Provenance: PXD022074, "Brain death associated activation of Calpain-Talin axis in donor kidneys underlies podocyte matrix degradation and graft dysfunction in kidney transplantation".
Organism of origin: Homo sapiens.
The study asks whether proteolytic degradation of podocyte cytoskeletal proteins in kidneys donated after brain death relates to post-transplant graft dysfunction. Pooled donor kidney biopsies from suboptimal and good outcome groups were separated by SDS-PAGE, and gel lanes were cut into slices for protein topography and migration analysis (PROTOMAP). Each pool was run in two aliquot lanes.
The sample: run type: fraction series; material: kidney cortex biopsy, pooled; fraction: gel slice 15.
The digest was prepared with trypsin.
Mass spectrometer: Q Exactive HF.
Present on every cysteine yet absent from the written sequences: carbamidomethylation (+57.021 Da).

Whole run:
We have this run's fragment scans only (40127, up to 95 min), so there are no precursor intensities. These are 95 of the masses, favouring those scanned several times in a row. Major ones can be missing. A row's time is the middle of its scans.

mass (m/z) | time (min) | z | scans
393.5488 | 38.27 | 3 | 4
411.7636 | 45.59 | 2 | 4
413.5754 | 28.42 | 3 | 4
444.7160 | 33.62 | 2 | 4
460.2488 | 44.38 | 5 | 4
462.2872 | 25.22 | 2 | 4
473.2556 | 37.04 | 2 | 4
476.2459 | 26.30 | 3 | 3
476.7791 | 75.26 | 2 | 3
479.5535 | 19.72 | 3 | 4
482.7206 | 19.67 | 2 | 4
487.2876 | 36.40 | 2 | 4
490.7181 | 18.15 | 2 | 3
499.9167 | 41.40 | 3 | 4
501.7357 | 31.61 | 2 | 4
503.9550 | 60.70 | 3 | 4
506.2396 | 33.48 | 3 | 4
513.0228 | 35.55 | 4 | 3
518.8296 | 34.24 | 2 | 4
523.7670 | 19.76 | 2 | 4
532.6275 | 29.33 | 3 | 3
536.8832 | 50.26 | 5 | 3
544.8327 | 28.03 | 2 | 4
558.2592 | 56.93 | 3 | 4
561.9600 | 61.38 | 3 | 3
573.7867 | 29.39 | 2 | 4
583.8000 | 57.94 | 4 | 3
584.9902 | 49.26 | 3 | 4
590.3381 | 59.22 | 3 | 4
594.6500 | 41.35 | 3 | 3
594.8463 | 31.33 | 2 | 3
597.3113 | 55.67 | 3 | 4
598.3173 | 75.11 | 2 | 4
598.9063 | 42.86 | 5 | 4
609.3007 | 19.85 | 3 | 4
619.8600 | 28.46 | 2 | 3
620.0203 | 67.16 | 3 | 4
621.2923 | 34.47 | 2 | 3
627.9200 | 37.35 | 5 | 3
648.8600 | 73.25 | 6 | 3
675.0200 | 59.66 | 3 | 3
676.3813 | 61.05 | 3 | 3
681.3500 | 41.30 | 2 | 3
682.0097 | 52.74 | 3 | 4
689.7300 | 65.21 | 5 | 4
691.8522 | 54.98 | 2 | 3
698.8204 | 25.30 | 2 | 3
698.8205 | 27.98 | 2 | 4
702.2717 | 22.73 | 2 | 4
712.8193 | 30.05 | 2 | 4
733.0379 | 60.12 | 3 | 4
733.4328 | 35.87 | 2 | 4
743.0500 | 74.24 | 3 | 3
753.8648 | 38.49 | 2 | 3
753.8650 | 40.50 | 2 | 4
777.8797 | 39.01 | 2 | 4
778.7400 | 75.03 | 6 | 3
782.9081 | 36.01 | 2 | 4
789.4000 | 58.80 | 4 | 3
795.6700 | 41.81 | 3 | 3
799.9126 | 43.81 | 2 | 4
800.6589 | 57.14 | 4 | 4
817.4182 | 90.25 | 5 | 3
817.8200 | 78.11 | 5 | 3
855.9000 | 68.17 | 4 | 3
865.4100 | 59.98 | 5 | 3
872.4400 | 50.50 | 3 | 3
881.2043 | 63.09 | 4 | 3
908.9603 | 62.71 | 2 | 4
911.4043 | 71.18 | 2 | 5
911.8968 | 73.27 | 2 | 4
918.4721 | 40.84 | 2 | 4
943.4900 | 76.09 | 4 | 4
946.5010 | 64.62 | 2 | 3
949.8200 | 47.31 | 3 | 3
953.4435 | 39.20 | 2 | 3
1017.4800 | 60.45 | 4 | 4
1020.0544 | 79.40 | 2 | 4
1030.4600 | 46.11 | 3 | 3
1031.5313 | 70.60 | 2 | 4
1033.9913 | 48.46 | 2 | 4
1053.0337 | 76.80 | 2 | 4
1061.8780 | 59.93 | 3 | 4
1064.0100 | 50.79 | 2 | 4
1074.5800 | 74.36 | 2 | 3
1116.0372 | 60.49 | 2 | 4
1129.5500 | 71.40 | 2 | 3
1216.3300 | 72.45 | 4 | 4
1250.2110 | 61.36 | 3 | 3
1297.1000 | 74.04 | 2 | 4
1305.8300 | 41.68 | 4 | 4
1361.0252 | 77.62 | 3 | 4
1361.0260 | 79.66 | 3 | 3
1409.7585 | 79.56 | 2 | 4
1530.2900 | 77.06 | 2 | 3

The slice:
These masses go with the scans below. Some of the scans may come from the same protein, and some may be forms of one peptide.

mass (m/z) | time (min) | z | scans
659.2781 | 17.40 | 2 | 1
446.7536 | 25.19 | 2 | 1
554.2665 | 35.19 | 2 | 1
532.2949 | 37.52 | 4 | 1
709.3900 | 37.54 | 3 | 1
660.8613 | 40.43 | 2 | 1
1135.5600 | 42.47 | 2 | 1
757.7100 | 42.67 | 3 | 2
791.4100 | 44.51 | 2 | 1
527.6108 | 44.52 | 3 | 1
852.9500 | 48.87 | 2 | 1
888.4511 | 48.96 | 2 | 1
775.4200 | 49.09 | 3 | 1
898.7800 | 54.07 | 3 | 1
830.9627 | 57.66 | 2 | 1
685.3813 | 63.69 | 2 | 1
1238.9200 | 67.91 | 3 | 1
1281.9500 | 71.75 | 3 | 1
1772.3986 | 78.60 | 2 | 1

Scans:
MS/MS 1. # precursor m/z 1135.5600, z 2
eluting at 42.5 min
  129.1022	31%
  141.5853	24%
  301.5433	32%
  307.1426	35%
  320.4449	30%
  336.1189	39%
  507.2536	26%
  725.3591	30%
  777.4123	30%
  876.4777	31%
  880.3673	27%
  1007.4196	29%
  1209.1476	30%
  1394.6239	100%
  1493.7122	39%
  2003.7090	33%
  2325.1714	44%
Peak identities:
307.14 y2
507.25 y4
725.36 y6
1394.62 y13
1493.71 y14
777.41 b7
876.48 b8
129.10 y1-H2O
336.12 internal-DGY
Call: TKDGYIVVGAGNNQQFATVCK - 90%
Protein: Succinyl-CoA:glutarate CoA-transferase (SUGCT, Q9HAC7)

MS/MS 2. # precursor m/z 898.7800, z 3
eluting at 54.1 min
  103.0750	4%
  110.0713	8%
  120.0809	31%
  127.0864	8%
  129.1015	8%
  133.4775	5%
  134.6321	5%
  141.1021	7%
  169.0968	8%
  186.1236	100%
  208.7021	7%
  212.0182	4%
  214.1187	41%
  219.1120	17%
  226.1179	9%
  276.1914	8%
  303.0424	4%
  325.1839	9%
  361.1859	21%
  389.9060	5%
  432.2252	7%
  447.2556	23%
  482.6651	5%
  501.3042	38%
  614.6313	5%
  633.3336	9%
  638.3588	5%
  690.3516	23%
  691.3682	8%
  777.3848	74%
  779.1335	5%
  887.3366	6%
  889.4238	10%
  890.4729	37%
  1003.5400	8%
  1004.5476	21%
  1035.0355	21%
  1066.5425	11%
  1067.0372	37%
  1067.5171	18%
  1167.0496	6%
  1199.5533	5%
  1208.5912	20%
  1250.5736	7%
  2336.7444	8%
Peak identities:
501.30 y5
638.36 y6
1067.04 y19^2+
1167.05 y21^2+
214.12 b2
361.19 b3
432.23 b4
129.10 y1-H2O
889.42 b16-H2O^2+
186.12 a2
219.11 internal-FA
226.12 internal-PQ
110.07 immonium H
120.08 immonium F
Call: NVFAEPQVLHN[Deamidated]GLVM[Oxidation]EMEHPTVGK selected as M+1 - 75% / NVFAEPQVLHNGLVM[Oxidation]EMEHPTVGK selected as M+2 - 5% / none of these - 20%
Deamidation and a 13C precursor both add about 1 Da.
Protein: Succinyl-CoA:glutarate CoA-transferase (SUGCT, Q9HAC7), if the peptide is right

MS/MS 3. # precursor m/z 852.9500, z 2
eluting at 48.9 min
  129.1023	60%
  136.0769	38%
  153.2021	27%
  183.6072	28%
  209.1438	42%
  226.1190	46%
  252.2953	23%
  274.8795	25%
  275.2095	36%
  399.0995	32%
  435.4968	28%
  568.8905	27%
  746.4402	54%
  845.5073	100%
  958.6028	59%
Peak identities:
275.21 y2
746.44 y7
845.51 y8
958.60 y9
129.10 y1-H2O
226.12 b3-H2O
Call: GSVDSNWIVGATLEKK selected as M+1 - 85% / GSVDSN[Deamidated]WIVGATLEKK - 5%
Deamidation and a 13C precursor both add about 1 Da.
Protein: Mitochondrial import receptor subunit TOM40 homolog (TOMM40, O96008)

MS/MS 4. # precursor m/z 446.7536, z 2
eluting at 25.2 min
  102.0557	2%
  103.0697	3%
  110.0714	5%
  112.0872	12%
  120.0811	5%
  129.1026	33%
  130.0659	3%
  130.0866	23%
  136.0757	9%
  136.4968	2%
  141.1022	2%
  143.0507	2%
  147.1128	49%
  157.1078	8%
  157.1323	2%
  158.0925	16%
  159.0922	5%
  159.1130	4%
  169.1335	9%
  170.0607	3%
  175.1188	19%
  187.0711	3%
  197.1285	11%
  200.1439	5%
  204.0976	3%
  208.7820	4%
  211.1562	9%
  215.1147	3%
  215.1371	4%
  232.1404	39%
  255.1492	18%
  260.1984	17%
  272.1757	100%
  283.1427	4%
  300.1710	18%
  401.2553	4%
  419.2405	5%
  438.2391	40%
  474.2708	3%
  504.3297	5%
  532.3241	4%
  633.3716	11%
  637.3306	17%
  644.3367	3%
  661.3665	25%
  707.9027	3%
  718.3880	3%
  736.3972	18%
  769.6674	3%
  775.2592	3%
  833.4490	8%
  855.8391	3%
Peak identities:
175.12 y1
232.14 y2
474.27 y4
637.33 y5
736.40 y6
419.24 b3
661.37 b5
718.39 b6
157.11 y1-H2O
158.09 y1-NH3
215.11 y2-NH3
644.34 b5-NH3
633.37 a5
438.24 prec-NH3^2+
102.06 immonium E
112.09 immonium R-NH3
136.08 immonium Y
Call: RVYEIGR - 95%
Protein: Lysine--tRNA ligase (KARS1, Q15046)

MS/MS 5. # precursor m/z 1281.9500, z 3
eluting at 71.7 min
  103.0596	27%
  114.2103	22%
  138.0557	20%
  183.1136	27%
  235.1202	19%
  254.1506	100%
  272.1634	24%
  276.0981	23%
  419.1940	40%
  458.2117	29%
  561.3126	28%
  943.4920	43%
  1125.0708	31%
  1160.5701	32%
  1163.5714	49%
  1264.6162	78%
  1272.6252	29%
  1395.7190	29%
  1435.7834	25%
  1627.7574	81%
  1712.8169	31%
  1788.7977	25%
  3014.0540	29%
Peak identities:
943.49 y9
1163.57 y11
1264.62 y12
272.16 b3
419.19 b4
1272.63 y23-NH3^2+
183.11 b2-H2O
254.15 b3-H2O
458.21 b5-H2O
235.12 internal-PH
276.10 internal-AM[Oxidation]G
Call: LSAM[Oxidation]GLGYEDIDEIAPHIIYCSITGYGQTGPISQR selected as M+2 - 55% / none of these - 45%
Protein: Succinyl-CoA:glutarate CoA-transferase (SUGCT, Q9HAC7), if the peptide is right

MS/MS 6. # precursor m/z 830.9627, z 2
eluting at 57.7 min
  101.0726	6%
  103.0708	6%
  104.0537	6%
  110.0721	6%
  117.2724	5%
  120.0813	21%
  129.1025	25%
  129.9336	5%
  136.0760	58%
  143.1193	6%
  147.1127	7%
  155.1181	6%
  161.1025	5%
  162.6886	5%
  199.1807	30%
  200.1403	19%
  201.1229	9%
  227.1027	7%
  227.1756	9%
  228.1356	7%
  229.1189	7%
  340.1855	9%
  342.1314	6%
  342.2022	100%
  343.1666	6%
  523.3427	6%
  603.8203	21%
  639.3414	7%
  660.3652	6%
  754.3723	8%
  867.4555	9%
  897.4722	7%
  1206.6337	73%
Peak identities:
147.11 y1
639.34 y5
754.37 y6
867.46 y7
1206.63 y10
603.82 y10^2+
660.37 y11^2+
227.18 b2
342.20 b3
129.10 y1-H2O
199.18 a2
201.12 internal-LD-CO
227.10 internal-PE
229.12 internal-LD
340.19 internal-LPE
136.08 immonium Y
Call: ILDLPELIDNSKYK - 99%
Protein: Succinyl-CoA:glutarate CoA-transferase (SUGCT, Q9HAC7)

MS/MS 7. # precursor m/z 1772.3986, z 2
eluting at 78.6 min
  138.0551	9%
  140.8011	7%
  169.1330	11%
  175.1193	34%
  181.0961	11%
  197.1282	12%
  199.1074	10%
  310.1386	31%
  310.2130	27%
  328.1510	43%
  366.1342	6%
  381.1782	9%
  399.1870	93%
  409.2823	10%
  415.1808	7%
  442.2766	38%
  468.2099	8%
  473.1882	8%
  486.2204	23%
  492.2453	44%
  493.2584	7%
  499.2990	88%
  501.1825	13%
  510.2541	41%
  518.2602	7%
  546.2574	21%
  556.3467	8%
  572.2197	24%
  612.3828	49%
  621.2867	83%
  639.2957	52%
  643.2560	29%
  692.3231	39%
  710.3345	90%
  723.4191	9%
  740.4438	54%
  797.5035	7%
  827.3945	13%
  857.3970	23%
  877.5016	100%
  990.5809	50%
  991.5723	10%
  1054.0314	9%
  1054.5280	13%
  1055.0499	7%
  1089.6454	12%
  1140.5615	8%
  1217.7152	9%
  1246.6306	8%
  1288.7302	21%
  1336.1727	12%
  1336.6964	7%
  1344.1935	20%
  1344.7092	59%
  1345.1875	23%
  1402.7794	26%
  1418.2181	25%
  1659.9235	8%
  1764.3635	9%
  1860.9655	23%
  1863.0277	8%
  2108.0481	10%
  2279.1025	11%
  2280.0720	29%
Peak identities:
175.12 y1
442.28 y4
499.30 y5
612.38 y6
740.44 y7
877.50 y8
990.58 y9
1089.65 y10
1217.72 y11
1288.73 y12
1402.78 y13
1659.92 y16
1054.03 y20^2+
2279.10 y22
1344.19 y26^2+
510.25 b5
639.30 b6
710.33 b7
857.40 b8
723.42 y7-NH3
492.25 b5-H2O
621.29 b6-H2O
692.32 b7-H2O
197.13 a2
181.10 internal-PT-H2O
199.11 internal-PT
310.14 internal-PTE-H2O
310.21 internal-PVL
328.15 internal-PTE
399.19 internal-PTEA
409.28 internal-PVLV
415.18 internal-SPTE
546.26 internal-PTEAF
1054.53 y20^2+ isotope
Call: [Gln->pyro-Glu]-QLSPTEAFPVLVGDMDNSGSLNAQVIHQLGPGLR - 99%
Protein: Mitochondrial import receptor subunit TOM40 homolog (TOMM40, O96008)

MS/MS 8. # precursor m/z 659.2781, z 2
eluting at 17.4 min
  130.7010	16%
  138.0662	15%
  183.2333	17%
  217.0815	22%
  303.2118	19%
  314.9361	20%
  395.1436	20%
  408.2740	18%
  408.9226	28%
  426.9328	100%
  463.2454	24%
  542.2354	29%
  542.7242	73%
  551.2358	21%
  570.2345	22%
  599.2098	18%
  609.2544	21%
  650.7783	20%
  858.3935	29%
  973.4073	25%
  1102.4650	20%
Peak identities:
303.21 y2
463.25 y3
858.39 y6
973.41 y7
551.24 y8^2+
217.08 b2
542.24 y8-H2O^2+
542.72 y8-NH3^2+
Call: TDQDEEHCRK - 99%
Protein: Proteasomal ubiquitin receptor ADRM1 (ADRM1, Q16186)

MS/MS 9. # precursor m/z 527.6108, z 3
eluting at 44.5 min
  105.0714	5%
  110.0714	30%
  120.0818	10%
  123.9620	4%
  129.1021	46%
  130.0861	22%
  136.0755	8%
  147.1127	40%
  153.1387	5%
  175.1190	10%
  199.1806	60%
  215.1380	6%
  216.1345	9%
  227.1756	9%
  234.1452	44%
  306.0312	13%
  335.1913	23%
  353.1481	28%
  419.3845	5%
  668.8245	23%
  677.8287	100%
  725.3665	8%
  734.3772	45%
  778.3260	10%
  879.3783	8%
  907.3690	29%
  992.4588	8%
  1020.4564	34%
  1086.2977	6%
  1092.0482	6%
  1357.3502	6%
Peak identities:
147.11 y1
234.15 y2
335.19 y3
677.83 y11^2+
734.38 y12^2+
227.18 b2
129.10 y1-H2O
130.09 y1-NH3
216.13 y2-H2O
668.82 y11-H2O^2+
725.37 y12-H2O^2+
199.18 a2
215.14 internal-LT
120.08 immonium F
Call: ILSERFEEELTSK - 90%
Protein: Succinyl-CoA:glutarate CoA-transferase (SUGCT, Q9HAC7)

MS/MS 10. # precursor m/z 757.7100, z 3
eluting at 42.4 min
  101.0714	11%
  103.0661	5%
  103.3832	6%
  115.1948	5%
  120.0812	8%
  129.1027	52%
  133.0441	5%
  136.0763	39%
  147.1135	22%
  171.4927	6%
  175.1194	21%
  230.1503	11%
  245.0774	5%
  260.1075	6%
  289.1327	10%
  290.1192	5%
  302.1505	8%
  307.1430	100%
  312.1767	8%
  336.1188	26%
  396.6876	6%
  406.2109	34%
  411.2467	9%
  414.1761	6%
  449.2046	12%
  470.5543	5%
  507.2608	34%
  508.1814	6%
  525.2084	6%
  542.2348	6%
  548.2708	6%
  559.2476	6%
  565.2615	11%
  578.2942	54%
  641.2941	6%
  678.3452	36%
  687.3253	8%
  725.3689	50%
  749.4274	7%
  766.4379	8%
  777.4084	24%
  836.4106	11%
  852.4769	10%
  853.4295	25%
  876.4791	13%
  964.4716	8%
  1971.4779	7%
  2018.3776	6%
Peak identities:
147.11 y1
307.14 y2
406.21 y3
507.26 y4
578.29 y5
725.37 y6
853.43 y7
548.27 y9^2+
230.15 b2
565.26 b5
678.35 b6
777.41 b7
876.48 b8
129.10 y1-H2O
289.13 y2-H2O
290.12 y2-NH3
836.41 y7-NH3
964.47 y8-NH3
260.11 internal-VC
336.12 internal-DGY
414.18 internal-GNNQ
449.20 internal-DGYI
101.07 immonium Q
120.08 immonium F
133.04 immonium C(cam)
136.08 immonium Y
Call: TKDGYIVVGAGNNQQFATVCK selected as M+1 - 40% / TKDGYIVVGAGN[Deamidated]NQQFATVCK - 35% / TKDGYIVVGAGNN[Deamidated]QQFATVCK - 20%
Deamidation and a 13C precursor both add about 1 Da.
Protein: Succinyl-CoA:glutarate CoA-transferase (SUGCT, Q9HAC7)

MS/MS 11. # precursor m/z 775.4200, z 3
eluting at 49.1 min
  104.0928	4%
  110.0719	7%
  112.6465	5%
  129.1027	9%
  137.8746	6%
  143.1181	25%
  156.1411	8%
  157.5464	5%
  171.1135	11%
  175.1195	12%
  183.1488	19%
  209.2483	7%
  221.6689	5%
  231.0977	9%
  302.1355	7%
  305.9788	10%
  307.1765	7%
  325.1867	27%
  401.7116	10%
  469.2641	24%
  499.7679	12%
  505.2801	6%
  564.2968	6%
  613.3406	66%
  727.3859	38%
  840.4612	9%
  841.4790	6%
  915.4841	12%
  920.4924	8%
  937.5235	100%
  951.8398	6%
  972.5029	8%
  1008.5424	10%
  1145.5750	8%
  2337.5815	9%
Peak identities:
175.12 y1
401.71 y6^2+
727.39 y11^2+
307.18 b5^2+
Call: KILEEEQLRPEREEQQLR selected as M+1 - 60% / none of these - 40%
Protein: Trichohyalin (TCHH, Q07283), if the peptide is right

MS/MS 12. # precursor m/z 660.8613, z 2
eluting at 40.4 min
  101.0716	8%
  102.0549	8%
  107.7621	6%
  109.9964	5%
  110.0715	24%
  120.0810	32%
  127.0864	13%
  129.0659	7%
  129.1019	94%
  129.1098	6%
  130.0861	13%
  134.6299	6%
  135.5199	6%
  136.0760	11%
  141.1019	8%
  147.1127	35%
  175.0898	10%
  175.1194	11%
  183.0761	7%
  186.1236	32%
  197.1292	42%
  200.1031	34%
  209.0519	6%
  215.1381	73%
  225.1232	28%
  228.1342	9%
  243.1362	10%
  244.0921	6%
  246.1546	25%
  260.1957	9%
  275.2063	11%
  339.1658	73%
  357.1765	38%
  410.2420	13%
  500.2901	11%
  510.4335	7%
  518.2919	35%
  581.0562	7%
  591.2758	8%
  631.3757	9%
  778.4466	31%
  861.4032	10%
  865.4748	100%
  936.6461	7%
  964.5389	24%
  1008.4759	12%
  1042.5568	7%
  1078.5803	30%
Peak identities:
147.11 y1
275.21 y2
518.29 y4
631.38 y5
778.45 y6
865.47 y7
964.54 y8
1078.58 y9
243.14 b2
357.18 b3
129.10 y1-H2O
130.09 y1-NH3
500.29 y4-H2O
225.12 b2-H2O
339.17 b3-H2O
102.05 a1
215.14 a2
228.13 internal-LN
244.09 internal-NE
120.08 immonium F
Call: ELNVSFINEKK - 99%
Protein: Choline-phosphate cytidylyltransferase A (PCYT1A, P49585)

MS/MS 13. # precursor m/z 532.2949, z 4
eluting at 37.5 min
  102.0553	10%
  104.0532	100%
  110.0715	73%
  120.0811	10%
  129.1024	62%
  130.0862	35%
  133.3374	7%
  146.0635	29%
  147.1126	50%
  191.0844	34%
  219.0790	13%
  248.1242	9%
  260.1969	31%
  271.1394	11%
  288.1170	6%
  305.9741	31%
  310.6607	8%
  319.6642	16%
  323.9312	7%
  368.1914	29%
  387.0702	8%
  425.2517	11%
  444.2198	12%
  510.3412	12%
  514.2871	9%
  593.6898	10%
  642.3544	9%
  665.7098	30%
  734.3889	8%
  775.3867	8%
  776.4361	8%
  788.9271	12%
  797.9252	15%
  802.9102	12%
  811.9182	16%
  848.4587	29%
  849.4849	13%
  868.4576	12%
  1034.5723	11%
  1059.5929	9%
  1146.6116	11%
Peak identities:
147.11 y1
260.20 y2
510.34 y4
849.48 y7
425.25 y7^2+
1034.57 y9
593.69 y16^3+
665.71 y18^3+
219.08 b2
129.10 y1-H2O
130.09 y1-NH3
191.08 a2
288.12 internal-SEA
444.22 internal-SEAR
102.06 immonium E
104.05 immonium M
110.07 immonium H
Call: MSEARPPPLLGQHTTHILK - 90%
Protein: Succinyl-CoA:glutarate CoA-transferase (SUGCT, Q9HAC7)

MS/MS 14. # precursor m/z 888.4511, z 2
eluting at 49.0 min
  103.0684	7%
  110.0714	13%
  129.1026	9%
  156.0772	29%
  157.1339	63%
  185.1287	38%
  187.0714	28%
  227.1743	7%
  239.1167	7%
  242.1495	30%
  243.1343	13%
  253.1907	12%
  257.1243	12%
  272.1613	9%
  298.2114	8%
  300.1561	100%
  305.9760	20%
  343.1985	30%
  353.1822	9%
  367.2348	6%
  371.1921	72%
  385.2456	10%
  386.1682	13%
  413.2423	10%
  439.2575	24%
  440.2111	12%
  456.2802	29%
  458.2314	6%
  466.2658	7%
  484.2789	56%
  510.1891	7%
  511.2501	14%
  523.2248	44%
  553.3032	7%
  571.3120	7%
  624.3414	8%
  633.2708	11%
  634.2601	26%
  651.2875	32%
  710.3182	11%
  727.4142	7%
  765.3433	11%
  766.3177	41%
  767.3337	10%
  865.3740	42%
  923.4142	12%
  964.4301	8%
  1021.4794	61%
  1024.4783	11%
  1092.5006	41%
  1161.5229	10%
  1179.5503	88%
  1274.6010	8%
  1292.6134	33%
Peak identities:
156.08 y1
257.12 y2
386.17 y3
523.22 y4
651.29 y5
766.32 y6
865.37 y7
964.43 y8
1021.48 y9
1092.50 y10
1179.55 y11
1292.61 y12
185.13 b2
242.15 b3
371.19 b4
484.28 b5
239.12 y2-H2O
633.27 y5-H2O
634.26 y5-NH3
1161.52 y11-H2O
1274.60 y12-H2O
353.18 b4-H2O
466.27 b5-H2O
157.13 a2
343.20 a4
456.28 a5
187.07 internal-GE
227.17 internal-LL
243.13 internal-EL
272.16 internal-LSA
300.16 internal-IGE
385.25 internal-LLSA
413.24 internal-IGEL
110.07 immonium H
Call: AIGELLSAGVVDQHETH - 99%
Protein: Succinyl-CoA:glutarate CoA-transferase (SUGCT, Q9HAC7)

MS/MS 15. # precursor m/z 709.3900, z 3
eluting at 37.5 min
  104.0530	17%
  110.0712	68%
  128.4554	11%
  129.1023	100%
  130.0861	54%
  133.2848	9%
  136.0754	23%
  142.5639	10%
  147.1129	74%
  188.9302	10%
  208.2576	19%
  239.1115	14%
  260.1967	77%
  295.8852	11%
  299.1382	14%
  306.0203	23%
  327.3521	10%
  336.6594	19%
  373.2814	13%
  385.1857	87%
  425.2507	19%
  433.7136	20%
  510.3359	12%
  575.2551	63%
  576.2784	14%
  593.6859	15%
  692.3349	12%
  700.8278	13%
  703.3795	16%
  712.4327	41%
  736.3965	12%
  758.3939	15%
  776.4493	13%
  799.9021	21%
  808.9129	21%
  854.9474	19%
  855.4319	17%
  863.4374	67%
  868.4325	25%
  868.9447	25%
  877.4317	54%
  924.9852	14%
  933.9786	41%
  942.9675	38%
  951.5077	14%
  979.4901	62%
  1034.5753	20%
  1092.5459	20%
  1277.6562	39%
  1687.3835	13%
The same neutral mass as scan 13, at another charge and at about the same time. Recurring here: scan 13's y1, y2, y4, y7^2+, y9 and y16^3+.
Peak identities:
147.11 y1
260.20 y2
373.28 y3
510.34 y4
712.43 y6
425.25 y7^2+
1034.58 y9
776.45 y14^2+
593.69 y16^3+
575.26 b5
336.66 b6^2+
385.19 b7^2+
433.71 b8^2+
979.49 b9
1277.66 b12
758.39 b14^2+
808.91 b15^2+
877.43 b16^2+
933.98 b17^2+
129.10 y1-H2O
130.09 y1-NH3
799.90 b15-H2O^2+
868.43 b16-H2O^2+
868.94 b16-NH3^2+
924.99 b17-H2O^2+
951.51 a9
703.38 prec-H2O^3+
239.11 internal-HT
104.05 immonium M
110.07 immonium H
Call: MSEARPPPLLGQHTTHILK - 99%
Protein: Succinyl-CoA:glutarate CoA-transferase (SUGCT, Q9HAC7)

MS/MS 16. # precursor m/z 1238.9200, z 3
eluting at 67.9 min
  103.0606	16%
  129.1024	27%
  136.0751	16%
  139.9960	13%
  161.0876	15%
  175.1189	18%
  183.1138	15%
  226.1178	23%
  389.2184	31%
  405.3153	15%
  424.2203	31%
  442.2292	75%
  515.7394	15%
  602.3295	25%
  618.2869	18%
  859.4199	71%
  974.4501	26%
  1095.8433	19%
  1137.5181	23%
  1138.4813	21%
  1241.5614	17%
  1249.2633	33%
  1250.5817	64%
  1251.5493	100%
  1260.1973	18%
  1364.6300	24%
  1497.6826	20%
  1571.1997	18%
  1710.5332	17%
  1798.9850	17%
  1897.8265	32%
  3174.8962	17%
Peak identities: none made
Call: not identified

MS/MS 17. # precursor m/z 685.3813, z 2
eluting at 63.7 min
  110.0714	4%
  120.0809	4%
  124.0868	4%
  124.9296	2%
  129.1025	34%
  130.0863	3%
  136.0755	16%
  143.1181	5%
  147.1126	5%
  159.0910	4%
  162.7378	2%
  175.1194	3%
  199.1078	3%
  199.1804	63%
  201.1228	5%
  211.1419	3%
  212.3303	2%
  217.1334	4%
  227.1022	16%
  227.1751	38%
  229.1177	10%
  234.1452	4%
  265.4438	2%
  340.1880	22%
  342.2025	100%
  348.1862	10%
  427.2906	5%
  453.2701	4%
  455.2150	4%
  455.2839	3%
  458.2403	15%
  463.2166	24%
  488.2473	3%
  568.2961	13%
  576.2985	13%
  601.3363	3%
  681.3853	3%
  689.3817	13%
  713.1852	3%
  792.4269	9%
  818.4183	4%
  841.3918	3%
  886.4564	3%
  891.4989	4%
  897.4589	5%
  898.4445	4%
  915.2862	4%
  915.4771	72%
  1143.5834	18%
Against scan 6, this peptide measures about 291.16 Da lighter. Shared peaks include scan 6's b2, b3 and y1. Shifted by that mass, divided by the ion's charge: scan 6's y5 to 348.19 (y3 here), y6 to 463.22 (y4 here), y7 to 576.30 (y5 here), y10 to 915.48 (y8 here), y10^2+ to 458.24 (y8^2+ here).
Peak identities:
147.11 y1
234.15 y2
348.19 y3
463.22 y4
576.30 y5
689.38 y6
818.42 y7
915.48 y8
458.24 y8^2+
1143.58 y10
227.18 b2
342.20 b3
455.28 b4
681.39 b6
129.10 y1-H2O
130.09 y1-NH3
897.46 y8-H2O
898.44 y8-NH3
199.18 a2
427.29 a4
199.11 internal-PE-CO
201.12 internal-LD-CO
211.14 internal-LP
227.10 internal-PE
229.12 internal-LD
340.19 internal-LPE
453.27 internal-LPEL
455.22 internal-DLPE
568.30 internal-PELID
Call: ILDLPELIDNSK - 99%
Protein: Succinyl-CoA:glutarate CoA-transferase (SUGCT, Q9HAC7)

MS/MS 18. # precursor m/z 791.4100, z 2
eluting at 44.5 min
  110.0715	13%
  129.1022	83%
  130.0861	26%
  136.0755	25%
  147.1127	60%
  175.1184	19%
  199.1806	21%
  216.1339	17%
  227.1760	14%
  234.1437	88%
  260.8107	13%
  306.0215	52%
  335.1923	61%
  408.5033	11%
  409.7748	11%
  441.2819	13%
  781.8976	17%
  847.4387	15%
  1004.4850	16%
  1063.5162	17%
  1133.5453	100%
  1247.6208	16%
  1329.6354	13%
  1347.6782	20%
Peak identities:
147.11 y1
234.14 y2
335.19 y3
227.18 b2
1133.55 b9
1347.68 b11
129.10 y1-H2O
130.09 y1-NH3
216.13 y2-H2O
199.18 a2
Call: ILSERFEEELTSK selected as M+1 - 99%
Protein: Succinyl-CoA:glutarate CoA-transferase (SUGCT, Q9HAC7)

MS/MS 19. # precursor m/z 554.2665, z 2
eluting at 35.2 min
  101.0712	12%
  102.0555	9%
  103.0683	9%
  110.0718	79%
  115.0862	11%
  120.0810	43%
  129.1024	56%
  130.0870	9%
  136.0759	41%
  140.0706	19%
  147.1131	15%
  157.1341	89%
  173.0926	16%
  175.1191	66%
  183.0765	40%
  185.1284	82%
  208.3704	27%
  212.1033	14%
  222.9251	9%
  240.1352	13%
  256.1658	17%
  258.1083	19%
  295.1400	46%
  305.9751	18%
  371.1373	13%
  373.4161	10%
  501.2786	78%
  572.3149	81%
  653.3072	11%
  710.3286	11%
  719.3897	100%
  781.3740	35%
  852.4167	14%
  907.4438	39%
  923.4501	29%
Peak identities:
175.12 y1
501.28 y4
572.31 y5
719.39 y6
907.44 y8
258.11 b3
183.08 b2-H2O
371.14 b4-H2O
102.06 a1
173.09 a2
101.07 immonium Q
120.08 immonium F
Call: EAGMFAPTQR - 99%
Protein: Choline-phosphate cytidylyltransferase A (PCYT1A, P49585)

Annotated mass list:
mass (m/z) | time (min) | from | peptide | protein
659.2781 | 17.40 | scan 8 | TDQDEEHCRK | ADRM1
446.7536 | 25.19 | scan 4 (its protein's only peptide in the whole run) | RVYEIGR | KARS1 (rests on one peptide)
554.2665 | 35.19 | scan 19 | EAGMFAPTQR | PCYT1A
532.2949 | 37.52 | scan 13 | MSEARPPPLLGQHTTHILK | SUGCT
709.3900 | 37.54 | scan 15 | MSEARPPPLLGQHTTHILK | SUGCT
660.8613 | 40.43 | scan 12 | ELNVSFINEKK | PCYT1A
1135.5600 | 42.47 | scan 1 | TKDGYIVVGAGNNQQFATVCK | SUGCT
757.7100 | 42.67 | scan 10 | TKDGYIVVGAGNNQQFATVCK selected as M+1 (uncertain) | SUGCT
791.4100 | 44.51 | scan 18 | ILSERFEEELTSK selected as M+1 | SUGCT
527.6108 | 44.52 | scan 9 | ILSERFEEELTSK | SUGCT
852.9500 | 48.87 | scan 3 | GSVDSNWIVGATLEKK selected as M+1 | TOMM40
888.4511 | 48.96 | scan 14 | AIGELLSAGVVDQHETH | SUGCT
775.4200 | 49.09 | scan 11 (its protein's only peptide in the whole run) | KILEEEQLRPEREEQQLR selected as M+1 (uncertain) | TCHH, if the peptide is right (rests on one peptide)
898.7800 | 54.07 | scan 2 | NVFAEPQVLHN[Deamidated]GLVM[Oxidation]EMEHPTVGK selected as M+1 (uncertain) | SUGCT, if the peptide is right
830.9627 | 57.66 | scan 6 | ILDLPELIDNSKYK | SUGCT
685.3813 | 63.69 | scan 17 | ILDLPELIDNSK | SUGCT
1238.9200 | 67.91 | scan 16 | unknown | -
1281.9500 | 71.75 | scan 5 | LSAM[Oxidation]GLGYEDIDEIAPHIIYCSITGYGQTGPISQR selected as M+2 (uncertain) | SUGCT, if the peptide is right
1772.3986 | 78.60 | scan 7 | [Gln->pyro-Glu]-QLSPTEAFPVLVGDMDNSGSLNAQVIHQLGPGLR | TOMM40

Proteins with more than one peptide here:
- Scans 1, 6, 9, 10, 13, 14, 15, 17 and 18: 6 peptides of Succinyl-CoA:glutarate CoA-transferase (SUGCT, Q9HAC7). These scans cover residues 276-310, 325-337, 395-413 and 422-438 of its 438 residues. Scans 2 and 5 may belong here too.
- Scans 3 and 7: 2 peptides of Mitochondrial import receptor subunit TOM40 homolog (TOMM40, O96008). These scans cover residues 140-173 and 316-331 of its 361 residues.
- Scans 12 and 19: 2 peptides of Choline-phosphate cytidylyltransferase A (PCYT1A, P49585). These scans cover residues 187-196 and 229-239 of its 367 residues.